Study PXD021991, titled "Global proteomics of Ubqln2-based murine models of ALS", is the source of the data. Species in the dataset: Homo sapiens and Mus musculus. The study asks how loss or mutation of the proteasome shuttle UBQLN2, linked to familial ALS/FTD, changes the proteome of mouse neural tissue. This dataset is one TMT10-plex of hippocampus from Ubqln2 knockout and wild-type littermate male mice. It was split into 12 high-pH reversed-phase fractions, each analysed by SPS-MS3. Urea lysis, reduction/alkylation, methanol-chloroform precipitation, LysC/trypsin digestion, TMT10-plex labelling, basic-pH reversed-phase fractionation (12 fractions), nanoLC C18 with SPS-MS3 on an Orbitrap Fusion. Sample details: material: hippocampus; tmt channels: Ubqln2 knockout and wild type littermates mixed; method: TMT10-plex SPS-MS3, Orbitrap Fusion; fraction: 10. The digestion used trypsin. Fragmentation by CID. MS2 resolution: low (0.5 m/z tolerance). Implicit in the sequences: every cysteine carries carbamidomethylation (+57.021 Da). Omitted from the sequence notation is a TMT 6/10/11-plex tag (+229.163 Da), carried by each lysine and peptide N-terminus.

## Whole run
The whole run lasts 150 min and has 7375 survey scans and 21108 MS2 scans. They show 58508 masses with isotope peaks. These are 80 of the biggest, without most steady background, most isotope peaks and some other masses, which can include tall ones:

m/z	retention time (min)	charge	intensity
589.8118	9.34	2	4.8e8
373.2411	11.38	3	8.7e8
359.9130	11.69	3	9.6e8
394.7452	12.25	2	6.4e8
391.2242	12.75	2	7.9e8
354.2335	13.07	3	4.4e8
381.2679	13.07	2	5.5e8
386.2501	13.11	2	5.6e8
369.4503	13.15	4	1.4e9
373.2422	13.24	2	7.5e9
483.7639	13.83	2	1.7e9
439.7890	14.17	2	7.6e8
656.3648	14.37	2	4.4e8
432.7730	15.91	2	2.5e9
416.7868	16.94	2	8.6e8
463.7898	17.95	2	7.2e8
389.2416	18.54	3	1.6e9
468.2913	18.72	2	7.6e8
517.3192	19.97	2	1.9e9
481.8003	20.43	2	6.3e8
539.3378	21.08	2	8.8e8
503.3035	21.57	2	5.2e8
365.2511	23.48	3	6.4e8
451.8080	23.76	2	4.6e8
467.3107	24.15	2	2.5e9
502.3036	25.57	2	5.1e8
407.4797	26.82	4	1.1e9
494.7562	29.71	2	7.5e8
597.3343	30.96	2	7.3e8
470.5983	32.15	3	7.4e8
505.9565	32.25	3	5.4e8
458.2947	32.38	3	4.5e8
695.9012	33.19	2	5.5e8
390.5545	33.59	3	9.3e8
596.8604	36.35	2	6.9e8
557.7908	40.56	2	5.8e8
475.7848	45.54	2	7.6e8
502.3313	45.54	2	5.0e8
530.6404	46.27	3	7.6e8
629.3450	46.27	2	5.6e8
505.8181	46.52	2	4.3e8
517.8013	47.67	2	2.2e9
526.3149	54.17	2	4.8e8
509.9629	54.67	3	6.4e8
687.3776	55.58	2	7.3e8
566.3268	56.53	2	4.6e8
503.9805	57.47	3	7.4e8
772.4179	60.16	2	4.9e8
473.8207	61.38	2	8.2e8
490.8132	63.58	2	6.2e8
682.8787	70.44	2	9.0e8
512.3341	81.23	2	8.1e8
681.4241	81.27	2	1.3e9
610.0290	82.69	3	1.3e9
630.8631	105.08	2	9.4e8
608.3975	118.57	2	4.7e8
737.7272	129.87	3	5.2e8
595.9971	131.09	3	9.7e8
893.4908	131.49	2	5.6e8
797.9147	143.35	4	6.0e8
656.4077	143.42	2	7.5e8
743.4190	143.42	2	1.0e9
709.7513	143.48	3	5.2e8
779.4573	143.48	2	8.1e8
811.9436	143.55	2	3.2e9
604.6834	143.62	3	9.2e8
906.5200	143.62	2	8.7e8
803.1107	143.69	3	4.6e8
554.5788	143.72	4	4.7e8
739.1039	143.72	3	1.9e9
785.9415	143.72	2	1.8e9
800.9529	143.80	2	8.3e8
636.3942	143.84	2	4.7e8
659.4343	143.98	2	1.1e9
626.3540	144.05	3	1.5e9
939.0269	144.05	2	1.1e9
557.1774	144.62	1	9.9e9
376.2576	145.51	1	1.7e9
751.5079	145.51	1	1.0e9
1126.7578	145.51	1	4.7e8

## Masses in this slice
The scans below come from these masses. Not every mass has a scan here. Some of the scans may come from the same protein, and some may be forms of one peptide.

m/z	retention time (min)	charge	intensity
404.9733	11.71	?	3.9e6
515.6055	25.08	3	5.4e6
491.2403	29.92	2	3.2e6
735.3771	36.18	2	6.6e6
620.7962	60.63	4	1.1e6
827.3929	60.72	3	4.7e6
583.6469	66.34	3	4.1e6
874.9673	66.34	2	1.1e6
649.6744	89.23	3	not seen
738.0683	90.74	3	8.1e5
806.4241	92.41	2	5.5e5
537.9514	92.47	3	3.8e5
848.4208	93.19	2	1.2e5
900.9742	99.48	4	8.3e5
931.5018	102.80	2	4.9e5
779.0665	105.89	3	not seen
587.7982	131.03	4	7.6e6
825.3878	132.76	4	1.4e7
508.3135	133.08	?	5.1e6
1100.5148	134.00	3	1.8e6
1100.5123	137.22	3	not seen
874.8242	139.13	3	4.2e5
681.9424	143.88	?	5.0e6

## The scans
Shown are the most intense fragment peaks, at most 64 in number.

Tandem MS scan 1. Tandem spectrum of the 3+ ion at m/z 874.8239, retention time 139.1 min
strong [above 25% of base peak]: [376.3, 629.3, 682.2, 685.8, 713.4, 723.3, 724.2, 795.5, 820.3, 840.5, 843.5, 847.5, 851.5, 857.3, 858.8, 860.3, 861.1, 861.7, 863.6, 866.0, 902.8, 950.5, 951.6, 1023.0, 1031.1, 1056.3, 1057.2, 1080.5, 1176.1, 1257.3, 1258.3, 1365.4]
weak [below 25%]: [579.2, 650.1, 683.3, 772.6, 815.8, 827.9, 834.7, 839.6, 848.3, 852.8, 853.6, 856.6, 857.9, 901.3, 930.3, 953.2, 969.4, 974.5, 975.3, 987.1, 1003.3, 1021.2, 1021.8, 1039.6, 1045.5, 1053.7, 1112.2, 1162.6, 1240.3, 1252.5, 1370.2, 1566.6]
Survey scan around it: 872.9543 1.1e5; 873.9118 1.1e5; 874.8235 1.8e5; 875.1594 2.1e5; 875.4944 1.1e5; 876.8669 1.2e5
Peak labels: {"723.3": "y6", "851.5": "y7 +Q", "1045.5": "y9 +GH", "1257.3": "y11 +PN[Deamidated]", "629.3": "y11++", "685.8": "y12++ +L", "1566.6": "y14 +PV", "682.2": "b5", "795.5": "b6 +L", "969.4": "b8 +SS", "1056.3": "b9 +S", "1252.5": "b11 +PV", "1365.4": "b12 +L", "950.5": "b17++", "1112.2": "b20++ +PLL", "1176.1": "b21++ +Q", "724.2": "y6 13C", "1057.2": "b9 13C", "1258.3": "y11 13C"}
Likeliest peptide: GPVAQLSSSPVLPN[Deamidated]GHQPLLQPR (prob. 95%)

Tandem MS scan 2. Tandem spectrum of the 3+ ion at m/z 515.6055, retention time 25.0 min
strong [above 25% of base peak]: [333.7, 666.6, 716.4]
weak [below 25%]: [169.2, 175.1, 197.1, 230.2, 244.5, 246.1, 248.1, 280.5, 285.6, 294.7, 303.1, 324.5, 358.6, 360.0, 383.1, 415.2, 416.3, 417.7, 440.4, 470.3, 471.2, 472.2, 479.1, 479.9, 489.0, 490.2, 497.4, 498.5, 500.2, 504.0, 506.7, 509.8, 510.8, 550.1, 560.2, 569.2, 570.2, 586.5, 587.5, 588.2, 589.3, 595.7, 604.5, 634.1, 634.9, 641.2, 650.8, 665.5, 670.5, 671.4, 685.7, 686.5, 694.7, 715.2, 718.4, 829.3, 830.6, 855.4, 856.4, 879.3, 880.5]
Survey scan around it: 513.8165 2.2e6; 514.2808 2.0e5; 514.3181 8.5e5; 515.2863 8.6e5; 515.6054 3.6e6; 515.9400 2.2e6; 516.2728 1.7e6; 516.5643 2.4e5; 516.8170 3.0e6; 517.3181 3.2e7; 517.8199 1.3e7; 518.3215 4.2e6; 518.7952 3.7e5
Peak labels: {"383.1": "y3 +HAR", "470.3": "y4 +S", "569.2": "y5 +V", "333.7": "y6++ +P", "829.3": "y7 +Y", "415.2": "y7++", "588.2": "b4", "716.4": "b5 +Q", "879.3": "b6 +Y", "440.4": "b6++", "489.0": "b7++ or b3", "509.8": "prec-H2O+++", "471.2": "y4 13C", "589.3": "b4 13C", "880.5": "b6 13C"}
Likeliest peptide: DGSVQYPVSHAR (prob. 99%)

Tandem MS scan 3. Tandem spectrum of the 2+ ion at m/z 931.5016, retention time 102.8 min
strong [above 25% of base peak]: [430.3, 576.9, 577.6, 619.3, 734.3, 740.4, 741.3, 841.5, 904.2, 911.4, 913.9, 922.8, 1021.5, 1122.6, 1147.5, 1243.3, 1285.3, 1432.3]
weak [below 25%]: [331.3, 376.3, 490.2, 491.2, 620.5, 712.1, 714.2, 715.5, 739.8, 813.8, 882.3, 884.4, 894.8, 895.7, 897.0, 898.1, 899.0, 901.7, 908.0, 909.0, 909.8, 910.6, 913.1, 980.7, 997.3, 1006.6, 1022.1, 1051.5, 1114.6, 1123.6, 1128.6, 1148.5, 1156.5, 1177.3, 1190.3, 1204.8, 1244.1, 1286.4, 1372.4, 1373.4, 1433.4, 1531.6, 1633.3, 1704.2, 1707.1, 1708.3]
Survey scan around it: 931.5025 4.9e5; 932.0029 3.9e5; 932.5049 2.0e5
Peak labels: {"376.3": "y1 +K", "490.2": "y2 +N", "619.3": "y3 +E", "734.3": "y4 +D", "1021.5": "y7 +SSL", "1122.6": "y8 +T", "1285.3": "y9 +Y", "1432.3": "y10 +F", "1531.6": "y11 +V", "331.3": "b1 +T", "430.3": "b2 +V", "740.4": "b4 +FY", "841.5": "b5 +T", "1128.6": "b8 +SSL", "910.6": "b6-H2O", "997.3": "b7-H2O", "922.8": "prec-H2O++", "1123.6": "y8 13C", "1286.4": "y9 13C", "1433.4": "y10 13C"}
Likeliest peptide: TVFYTSSLDENK (prob. 99%)

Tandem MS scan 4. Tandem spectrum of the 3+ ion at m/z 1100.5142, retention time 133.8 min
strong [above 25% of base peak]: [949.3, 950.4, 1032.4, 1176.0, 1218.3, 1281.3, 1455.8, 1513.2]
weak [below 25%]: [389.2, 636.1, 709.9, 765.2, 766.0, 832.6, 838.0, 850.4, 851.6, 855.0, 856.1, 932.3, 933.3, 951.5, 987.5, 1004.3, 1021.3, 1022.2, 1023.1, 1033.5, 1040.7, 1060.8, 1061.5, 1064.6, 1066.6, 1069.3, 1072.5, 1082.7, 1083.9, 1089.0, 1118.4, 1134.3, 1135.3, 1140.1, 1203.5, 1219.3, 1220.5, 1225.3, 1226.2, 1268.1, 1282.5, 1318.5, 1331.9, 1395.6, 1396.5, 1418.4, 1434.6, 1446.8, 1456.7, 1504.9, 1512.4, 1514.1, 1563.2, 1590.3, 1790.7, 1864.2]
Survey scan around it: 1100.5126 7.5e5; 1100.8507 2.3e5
Peak labels: {"389.2": "y3 +DVR", "765.2": "y6 +CTD", "1021.3": "y8 +QQ", "1134.3": "y9 +I", "1281.3": "y10 +F", "1418.4": "y11 +H", "709.9": "y11++", "1040.7": "y17++", "1176.0": "y20++ +PGD", "1225.3": "y21++ +V", "1331.9": "y23++ +TI", "1396.5": "y25++ +GA", "636.1": "b4", "850.4": "b6 +TI", "949.3": "b7 +V", "1218.3": "b10 +PGD", "1082.7": "b18++", "1203.5": "b20++ +IQ", "1268.1": "b21++ +Q", "1455.8": "b24++ +CTD", "1513.2": "b25++ +D", "1563.2": "b26++ +V", "1004.3": "y8-NH3", "1318.5": "a11", "1032.4": "y17-NH3++ or y17-H2O++", "851.6": "b6 13C", "950.4": "b7 13C", "1022.2": "y8 13C", "1219.3": "b10 13C", "1282.5": "y10 13C"}
Likeliest peptide: YDGATIVPGDQGADYQHFIQQCTDDVR picked at isotope +1 (prob. 80%)

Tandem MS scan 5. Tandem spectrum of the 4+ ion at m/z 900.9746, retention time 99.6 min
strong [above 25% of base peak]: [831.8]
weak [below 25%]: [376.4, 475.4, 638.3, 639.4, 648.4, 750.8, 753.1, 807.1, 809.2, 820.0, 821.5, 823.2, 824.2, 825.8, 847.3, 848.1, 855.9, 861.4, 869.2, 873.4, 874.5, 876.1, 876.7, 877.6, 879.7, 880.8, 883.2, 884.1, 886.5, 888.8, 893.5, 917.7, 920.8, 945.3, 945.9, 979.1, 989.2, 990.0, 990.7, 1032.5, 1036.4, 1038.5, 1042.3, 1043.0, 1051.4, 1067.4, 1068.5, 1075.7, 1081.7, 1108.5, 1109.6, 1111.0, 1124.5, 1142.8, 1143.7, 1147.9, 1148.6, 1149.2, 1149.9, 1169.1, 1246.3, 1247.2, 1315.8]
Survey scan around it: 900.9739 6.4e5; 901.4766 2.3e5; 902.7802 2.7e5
Peak labels: {"638.3": "y3 +YVK", "823.2": "y5 +GQ", "1108.5": "y8 +ATI", "876.1": "b6", "831.8": "b22+++", "1109.6": "y8 13C"}
Likeliest peptide: EEATSELPGAERPGRPASSPQDATIGQYVK picked at isotope +1 (prob. 90%)

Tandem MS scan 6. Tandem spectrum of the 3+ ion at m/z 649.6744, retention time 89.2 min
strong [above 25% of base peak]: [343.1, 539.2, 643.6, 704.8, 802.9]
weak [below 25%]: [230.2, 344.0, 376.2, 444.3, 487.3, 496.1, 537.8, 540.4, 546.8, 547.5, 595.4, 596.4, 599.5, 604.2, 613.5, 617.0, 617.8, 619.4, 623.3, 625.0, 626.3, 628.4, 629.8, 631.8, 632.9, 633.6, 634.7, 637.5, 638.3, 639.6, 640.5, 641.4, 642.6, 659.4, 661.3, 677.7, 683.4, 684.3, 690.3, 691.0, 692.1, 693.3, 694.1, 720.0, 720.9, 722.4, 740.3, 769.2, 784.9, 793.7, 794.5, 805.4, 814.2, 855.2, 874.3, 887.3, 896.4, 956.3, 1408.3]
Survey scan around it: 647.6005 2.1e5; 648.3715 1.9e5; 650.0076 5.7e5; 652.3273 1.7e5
Peak labels: {"343.1": "y3 +PAR", "539.2": "y5 +PV", "626.3": "y6 +S", "683.4": "y7 +G", "740.3": "y8 +G", "855.2": "y9 +D", "956.3": "y10 +T", "628.4": "y13++ +LSV", "677.7": "y14++ +V", "805.4": "b5", "496.1": "b7++ +SV", "546.8": "b8++ +T", "604.2": "b9++ +D", "661.3": "b11++ +GG", "704.8": "b12++ +S", "802.9": "b14++ +PV", "887.3": "b16++ +PA", "722.4": "y8-H2O", "619.4": "y13-H2O++", "874.3": "b6-H2O", "537.8": "b8-H2O++", "595.4": "b9-H2O++", "643.6": "prec-H2O+++", "540.4": "y5 13C"}
Likeliest peptide: SM[Oxidation]EVLSVTDGGSPVPAR (prob. 99%)

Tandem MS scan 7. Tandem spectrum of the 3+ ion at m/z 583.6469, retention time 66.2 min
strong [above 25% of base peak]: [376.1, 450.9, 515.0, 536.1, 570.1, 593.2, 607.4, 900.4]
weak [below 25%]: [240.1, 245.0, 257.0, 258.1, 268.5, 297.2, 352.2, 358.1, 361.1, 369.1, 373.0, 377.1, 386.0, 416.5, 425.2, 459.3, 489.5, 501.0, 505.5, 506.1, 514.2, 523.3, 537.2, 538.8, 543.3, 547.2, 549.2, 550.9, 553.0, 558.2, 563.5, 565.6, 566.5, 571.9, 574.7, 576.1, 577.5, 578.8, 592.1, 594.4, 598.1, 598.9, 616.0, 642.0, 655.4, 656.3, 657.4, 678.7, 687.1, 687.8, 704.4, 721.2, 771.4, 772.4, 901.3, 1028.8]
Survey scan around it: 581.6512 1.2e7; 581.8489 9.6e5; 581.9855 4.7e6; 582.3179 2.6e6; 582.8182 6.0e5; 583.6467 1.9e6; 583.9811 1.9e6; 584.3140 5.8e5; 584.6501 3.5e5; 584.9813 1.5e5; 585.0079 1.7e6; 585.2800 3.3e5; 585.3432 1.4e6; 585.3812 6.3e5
Peak labels: {"376.1": "y1 +K", "536.1": "y2 +C", "268.5": "y2++", "593.2": "y3 +G", "721.2": "y4 +Q", "361.1": "y4++", "425.2": "y5++ +Q", "547.2": "y7++ +DE", "543.3": "b3 +AIE", "656.3": "b4 +I", "771.4": "b5 +D", "900.4": "b6 +E", "450.9": "b6++", "515.0": "b7++ +Q", "578.8": "b8++ +Q", "607.4": "b9++ +G", "687.1": "b10++ +C", "577.5": "prec-H2O+++", "537.2": "y2 13C", "594.4": "y3 13C", "657.4": "b4 13C", "772.4": "b5 13C", "901.3": "b6 13C"}
Likeliest peptide: AIEIDEQQGCK (prob. 99%)

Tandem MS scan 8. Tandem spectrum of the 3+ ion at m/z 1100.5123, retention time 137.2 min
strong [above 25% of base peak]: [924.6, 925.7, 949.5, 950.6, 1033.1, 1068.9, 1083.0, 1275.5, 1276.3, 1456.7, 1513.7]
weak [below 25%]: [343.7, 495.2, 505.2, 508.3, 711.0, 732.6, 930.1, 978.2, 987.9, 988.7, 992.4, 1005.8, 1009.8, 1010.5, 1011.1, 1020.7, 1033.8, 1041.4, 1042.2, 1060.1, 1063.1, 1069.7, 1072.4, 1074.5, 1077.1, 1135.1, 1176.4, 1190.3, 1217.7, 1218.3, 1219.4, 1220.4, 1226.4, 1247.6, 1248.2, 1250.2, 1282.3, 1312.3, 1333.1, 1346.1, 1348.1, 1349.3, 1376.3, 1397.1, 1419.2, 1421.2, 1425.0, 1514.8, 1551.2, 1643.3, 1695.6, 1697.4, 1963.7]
Peak labels: {"1041.4": "y17++", "1176.4": "y20++ +PGD", "1282.3": "y22++ +IV", "1333.1": "y23++ +T", "1397.1": "y25++ +GA", "508.3": "b2 +YD", "1009.8": "b17++", "1083.0": "b18++ +F", "1348.1": "b22++", "1456.7": "b24++ +TD", "1513.7": "b25++ +D", "925.7": "y25-H2O+++", "1074.5": "b18-NH3++ or b18-H2O++"}
Likeliest peptide: YDGATIVPGDQGADYQHFIQQ[Deamidated]CTDDVR (prob. 40%) / YDGATIVPGDQGADYQHFIQ[Deamidated]QCTDDVR (prob. 30%)
Same sequence; the site is what is uncertain.

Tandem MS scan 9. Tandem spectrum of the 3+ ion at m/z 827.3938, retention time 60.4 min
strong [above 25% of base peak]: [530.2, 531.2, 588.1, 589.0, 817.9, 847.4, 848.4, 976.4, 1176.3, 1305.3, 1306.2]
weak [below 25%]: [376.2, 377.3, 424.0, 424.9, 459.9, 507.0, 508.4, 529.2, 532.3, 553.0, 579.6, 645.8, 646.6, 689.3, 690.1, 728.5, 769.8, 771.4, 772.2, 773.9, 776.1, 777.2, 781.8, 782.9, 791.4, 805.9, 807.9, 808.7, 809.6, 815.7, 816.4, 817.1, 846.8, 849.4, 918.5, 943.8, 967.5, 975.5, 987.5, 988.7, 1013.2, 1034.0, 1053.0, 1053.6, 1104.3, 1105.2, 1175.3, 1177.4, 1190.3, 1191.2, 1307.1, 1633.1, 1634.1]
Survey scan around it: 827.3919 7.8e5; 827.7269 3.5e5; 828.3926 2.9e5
Peak labels: {"376.2": "y1 +K", "507.0": "y2 +M", "847.4": "y5 +PNE", "918.5": "y6 +A", "459.9": "y6++", "1175.3": "y8 +PC", "588.1": "y8++", "645.8": "y9++ +D", "689.3": "y10++ +S", "769.8": "y11++ +C", "976.4": "y15++", "530.2": "b3 +NSV", "728.5": "b5 +PT", "1190.3": "b9", "781.8": "b12++ +DPC", "817.1": "b13++ +A", "987.5": "b16++ +PNE", "1053.0": "b17++ +M", "377.3": "y1 13C", "531.2": "b3 13C", "848.4": "y5 13C"}
Likeliest peptide: NSVPTSQCSDPCAPNEMK (prob. 99%)

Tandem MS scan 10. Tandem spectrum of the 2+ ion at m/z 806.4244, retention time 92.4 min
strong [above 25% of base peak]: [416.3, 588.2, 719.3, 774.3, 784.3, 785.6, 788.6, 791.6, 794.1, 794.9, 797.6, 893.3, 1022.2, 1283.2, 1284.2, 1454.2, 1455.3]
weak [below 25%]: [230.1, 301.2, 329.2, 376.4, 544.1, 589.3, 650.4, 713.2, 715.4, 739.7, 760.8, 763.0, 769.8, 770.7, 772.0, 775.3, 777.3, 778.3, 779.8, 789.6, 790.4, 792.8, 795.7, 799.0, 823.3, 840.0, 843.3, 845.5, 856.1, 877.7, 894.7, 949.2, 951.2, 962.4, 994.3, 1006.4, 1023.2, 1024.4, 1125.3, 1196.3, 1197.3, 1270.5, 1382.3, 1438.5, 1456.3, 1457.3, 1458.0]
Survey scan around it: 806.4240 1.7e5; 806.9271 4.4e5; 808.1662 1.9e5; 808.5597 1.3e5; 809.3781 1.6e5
Peak labels: {"650.4": "y5", "893.3": "y8 +SGV", "1024.4": "y9 +M", "1125.3": "y10 +T", "1196.3": "y11 +A", "1283.2": "y12 +S", "329.2": "b1 +V", "416.3": "b2 +S", "588.2": "b4 +AT", "719.3": "b5 +M", "962.4": "b8 +SGV", "1006.4": "y9-H2O", "301.2": "a1", "797.6": "prec-H2O++", "589.3": "b4 13C", "1284.2": "y12 13C"}
Likeliest peptide: VSATMSGVTTCLR (prob. 99%)

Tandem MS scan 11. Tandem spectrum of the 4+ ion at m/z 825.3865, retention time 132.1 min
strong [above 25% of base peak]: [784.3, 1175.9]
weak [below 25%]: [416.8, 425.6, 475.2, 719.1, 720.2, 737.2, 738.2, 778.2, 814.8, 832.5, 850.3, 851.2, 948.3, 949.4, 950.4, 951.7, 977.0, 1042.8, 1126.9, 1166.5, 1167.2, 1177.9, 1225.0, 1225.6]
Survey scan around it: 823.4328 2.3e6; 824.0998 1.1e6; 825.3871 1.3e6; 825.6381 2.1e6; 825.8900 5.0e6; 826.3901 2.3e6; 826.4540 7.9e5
Peak labels: {"1175.9": "y20++", "784.3": "y20+++", "1225.0": "y21++ +V", "737.2": "b5", "850.3": "b6 +I", "425.6": "b6++", "949.4": "b7 +V", "475.2": "b7++", "719.1": "b5-H2O", "720.2": "b5-H2O 13C", "738.2": "b5 13C", "851.2": "b6 13C", "950.4": "b7 13C"}
Likeliest peptide: YDGATIVPGDQGADYQHFIQQCTDDVR (prob. 60%)

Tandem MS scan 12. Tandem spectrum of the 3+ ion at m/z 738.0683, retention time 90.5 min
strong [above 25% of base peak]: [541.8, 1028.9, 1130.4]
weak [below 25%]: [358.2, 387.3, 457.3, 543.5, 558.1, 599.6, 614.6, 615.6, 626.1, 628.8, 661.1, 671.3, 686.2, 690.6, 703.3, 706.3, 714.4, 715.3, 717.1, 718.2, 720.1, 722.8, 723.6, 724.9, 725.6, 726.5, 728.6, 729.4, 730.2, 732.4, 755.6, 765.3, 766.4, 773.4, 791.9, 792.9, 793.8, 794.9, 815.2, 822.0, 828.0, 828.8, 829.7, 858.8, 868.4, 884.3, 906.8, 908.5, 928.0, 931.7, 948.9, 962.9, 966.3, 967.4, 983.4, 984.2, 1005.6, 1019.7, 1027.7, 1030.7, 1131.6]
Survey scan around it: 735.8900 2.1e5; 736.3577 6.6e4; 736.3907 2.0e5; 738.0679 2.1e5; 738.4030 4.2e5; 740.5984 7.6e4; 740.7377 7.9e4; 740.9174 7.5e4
Peak labels: {"626.1": "y5", "983.4": "y9", "541.8": "y10++ +V", "828.0": "y16++", "928.0": "y18++ +AE", "358.2": "b1 +Q", "558.1": "b3 +AE", "686.2": "b5 +AG", "1130.4": "b9", "793.8": "b14++", "962.9": "b17++ +PQL", "1019.7": "b18++ +L", "984.2": "y9 13C", "1131.6": "b9 13C"}
Likeliest peptide: QAEAGSLEDVGSGRPQLLR (prob. 99%)

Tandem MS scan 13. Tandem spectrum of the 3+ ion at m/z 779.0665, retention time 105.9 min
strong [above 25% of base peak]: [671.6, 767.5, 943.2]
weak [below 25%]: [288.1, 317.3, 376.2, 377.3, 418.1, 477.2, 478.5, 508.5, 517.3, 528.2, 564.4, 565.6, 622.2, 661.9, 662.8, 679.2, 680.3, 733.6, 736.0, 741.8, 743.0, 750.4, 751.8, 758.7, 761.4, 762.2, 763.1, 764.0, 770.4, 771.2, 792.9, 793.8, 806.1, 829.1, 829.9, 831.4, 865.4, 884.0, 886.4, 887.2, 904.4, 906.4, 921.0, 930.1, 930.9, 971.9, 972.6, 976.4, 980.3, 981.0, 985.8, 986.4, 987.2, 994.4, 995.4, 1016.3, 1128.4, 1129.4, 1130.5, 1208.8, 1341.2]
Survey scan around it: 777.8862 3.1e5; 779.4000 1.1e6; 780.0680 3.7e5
Peak labels: {"376.2": "y1 +K", "477.2": "y2 +T", "564.4": "y3 +S", "679.2": "y4 +D", "750.4": "y5 +A", "865.4": "y6 +D", "994.4": "y7 +E", "317.3": "b1 +S", "887.2": "b6", "1128.4": "b8 +QL", "622.2": "b9++ +N", "671.6": "b10++ +V", "829.1": "b13++ +EDA", "886.4": "b14++ +D", "930.1": "b15++ +S", "976.4": "y7-H2O", "971.9": "b16-H2O++ or b16-NH3++", "377.3": "y1 13C", "995.4": "y7 13C", "1129.4": "b8 13C"}
Likeliest peptide: SPPFDNQLNVEDADSTK (prob. 99%)

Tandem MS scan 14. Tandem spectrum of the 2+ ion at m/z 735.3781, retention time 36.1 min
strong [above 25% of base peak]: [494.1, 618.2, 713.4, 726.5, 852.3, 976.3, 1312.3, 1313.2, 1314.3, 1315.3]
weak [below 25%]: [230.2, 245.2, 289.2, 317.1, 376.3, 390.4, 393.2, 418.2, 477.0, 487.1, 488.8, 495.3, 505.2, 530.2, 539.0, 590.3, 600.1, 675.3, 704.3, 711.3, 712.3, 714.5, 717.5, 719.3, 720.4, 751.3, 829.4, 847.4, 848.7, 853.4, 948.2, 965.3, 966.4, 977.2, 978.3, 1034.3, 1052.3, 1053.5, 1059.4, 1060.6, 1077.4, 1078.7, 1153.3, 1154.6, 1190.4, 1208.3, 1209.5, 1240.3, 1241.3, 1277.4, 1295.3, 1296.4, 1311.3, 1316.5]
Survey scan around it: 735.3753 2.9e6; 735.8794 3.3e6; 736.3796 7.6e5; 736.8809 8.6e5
Peak labels: {"393.2": "y3 +MSR", "494.1": "y4 +T", "751.3": "y6 +QE", "376.3": "y6++", "852.3": "y7 +T", "965.3": "y8 +I", "1052.3": "y9 +S", "1153.3": "y10 +T", "317.1": "b1 +S", "418.2": "b2 +T", "505.2": "b3 +S", "618.2": "b4 +I", "719.3": "b5 +T", "847.4": "b6 +Q", "976.3": "b7 +E", "1077.4": "b8 +T", "1208.3": "b9 +M", "1034.3": "y9-H2O", "487.1": "b3-H2O", "600.1": "b4-H2O", "829.4": "b6-H2O", "1059.4": "b8-H2O", "1190.4": "b9-H2O", "1277.4": "b10-H2O", "590.3": "a4", "726.5": "prec-H2O++", "495.3": "y4 13C", "853.4": "y7 13C", "966.4": "y8 13C", "977.2": "b7 13C", "1053.5": "y9 13C", "1060.6": "b8-H2O 13C", "1209.5": "b9 13C"}
Likeliest peptide: STSITQETMSR (prob. 99%)

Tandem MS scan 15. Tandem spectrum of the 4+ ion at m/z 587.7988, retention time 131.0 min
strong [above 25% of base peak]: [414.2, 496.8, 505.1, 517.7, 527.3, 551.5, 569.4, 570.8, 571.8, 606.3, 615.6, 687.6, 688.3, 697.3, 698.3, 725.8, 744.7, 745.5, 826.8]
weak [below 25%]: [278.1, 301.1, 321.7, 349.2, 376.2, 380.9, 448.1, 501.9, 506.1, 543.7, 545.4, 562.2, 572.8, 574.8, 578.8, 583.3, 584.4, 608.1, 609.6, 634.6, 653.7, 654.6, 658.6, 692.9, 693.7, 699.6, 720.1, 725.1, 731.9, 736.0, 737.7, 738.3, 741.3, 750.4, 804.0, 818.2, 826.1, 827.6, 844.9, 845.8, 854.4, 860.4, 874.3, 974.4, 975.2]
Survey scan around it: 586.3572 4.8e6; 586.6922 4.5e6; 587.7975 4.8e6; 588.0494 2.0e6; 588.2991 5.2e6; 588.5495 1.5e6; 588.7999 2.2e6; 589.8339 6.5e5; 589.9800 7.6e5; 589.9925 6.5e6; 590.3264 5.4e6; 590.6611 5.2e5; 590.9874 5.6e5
Peak labels: {"448.1": "y4", "505.1": "y5 +G", "321.7": "y6++ +H", "874.3": "y8 +MT", "570.8": "y10++ +HE", "380.9": "y10+++", "606.3": "y11++ +A", "687.6": "y12++ +Y", "744.7": "y13++ +N", "826.1": "y14++ +Y", "608.1": "y16+++ +GL", "301.1": "b1 +A", "414.2": "b2 +I", "527.3": "b3 +I", "697.3": "b5 +GL", "349.2": "b5++", "860.4": "b6 +Y", "974.4": "b7 +N", "737.7": "b11++", "615.6": "b14+++ +MTH", "506.1": "y5 13C", "698.3": "b5 13C", "975.2": "b7 13C"}
Likeliest peptide: AIIGLYNYAHEMTHGASDR (prob. 99%)

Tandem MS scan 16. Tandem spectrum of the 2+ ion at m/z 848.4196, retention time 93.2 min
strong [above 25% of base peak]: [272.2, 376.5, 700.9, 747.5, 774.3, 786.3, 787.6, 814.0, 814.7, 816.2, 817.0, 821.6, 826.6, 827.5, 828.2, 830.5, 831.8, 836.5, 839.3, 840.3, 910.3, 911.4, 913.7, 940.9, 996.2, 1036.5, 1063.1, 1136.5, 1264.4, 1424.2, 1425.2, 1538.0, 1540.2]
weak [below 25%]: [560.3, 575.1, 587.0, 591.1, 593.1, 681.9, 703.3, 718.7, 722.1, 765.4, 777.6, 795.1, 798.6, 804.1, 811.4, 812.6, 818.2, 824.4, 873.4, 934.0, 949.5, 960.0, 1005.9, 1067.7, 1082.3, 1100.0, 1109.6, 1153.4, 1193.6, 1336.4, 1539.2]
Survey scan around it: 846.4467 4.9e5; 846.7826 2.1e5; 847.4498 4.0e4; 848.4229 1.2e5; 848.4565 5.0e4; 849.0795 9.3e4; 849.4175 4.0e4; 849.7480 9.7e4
Peak labels: {"272.2": "y2 +PR", "587.0": "y4 +WE", "910.3": "y7 +PPE", "1136.5": "y9 +PE", "1193.6": "y10 +G", "1264.4": "y11 +A", "560.3": "b4", "786.3": "b6 +PE", "1109.6": "b9 +PPE", "839.3": "prec-H2O++", "911.4": "y7 13C"}
Likeliest peptide: MAAGPEPPEWEPR (prob. 95%)

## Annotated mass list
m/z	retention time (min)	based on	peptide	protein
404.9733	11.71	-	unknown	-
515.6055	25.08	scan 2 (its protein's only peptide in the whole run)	DGSVQYPVSHAR	Hapln4 (rests on one peptide)
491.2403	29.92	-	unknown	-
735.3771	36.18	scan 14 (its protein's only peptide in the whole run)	STSITQETMSR	Mapre2 (rests on one peptide)
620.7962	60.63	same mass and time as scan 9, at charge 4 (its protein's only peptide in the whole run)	NSVPTSQCSDPCAPNEMK	Grm3 (rests on one peptide)
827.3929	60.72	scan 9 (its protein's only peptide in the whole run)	NSVPTSQCSDPCAPNEMK	Grm3 (rests on one peptide)
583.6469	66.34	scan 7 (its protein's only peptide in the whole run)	AIEIDEQQGCK	Fgfr1op2 (rests on one peptide)
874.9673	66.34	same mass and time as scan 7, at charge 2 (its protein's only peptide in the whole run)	AIEIDEQQGCK	Fgfr1op2 (rests on one peptide)
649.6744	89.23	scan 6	SM[Oxidation]EVLSVTDGGSPVPAR	Brsk2
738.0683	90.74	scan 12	QAEAGSLEDVGSGRPQLLR	Kank4
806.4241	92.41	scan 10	VSATMSGVTTCLR	Tubb4b (or a close relative)
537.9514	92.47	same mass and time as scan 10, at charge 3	VSATMSGVTTCLR	Tubb4b (or a close relative)
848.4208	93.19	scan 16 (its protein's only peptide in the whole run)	MAAGPEPPEWEPR	Rnf187 (rests on one peptide)
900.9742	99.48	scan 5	EEATSELPGAERPGRPASSPQDATIGQYVK picked at isotope +1	Kank4
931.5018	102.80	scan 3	TVFYTSSLDENK	Ophn1
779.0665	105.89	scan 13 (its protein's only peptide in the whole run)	SPPFDNQLNVEDADSTK	Scg3 (rests on one peptide)
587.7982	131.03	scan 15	AIIGLYNYAHEMTHGASDR	Nckap1
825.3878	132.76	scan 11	YDGATIVPGDQGADYQHFIQQCTDDVR (uncertain)	Cotl1, if the peptide is right
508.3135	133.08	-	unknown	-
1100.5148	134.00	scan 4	YDGATIVPGDQGADYQHFIQQCTDDVR picked at isotope +1 (uncertain)	Cotl1, if the peptide is right
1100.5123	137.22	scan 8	YDGATIVPGDQGADYQHFIQQ[Deamidated]CTDDVR (only a guess)	Cotl1, if the peptide is right
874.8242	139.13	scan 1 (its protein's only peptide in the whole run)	GPVAQLSSSPVLPN[Deamidated]GHQPLLQPR	Washc2 (rests on one peptide)
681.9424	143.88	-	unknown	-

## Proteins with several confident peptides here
- Scans 5 and 12: 2 peptides of KN motif and ankyrin repeat domain-containing protein 4 (Kank4, Q6P9J5). These scans cover residues 139-157 and 542-571 of its 1016 residues.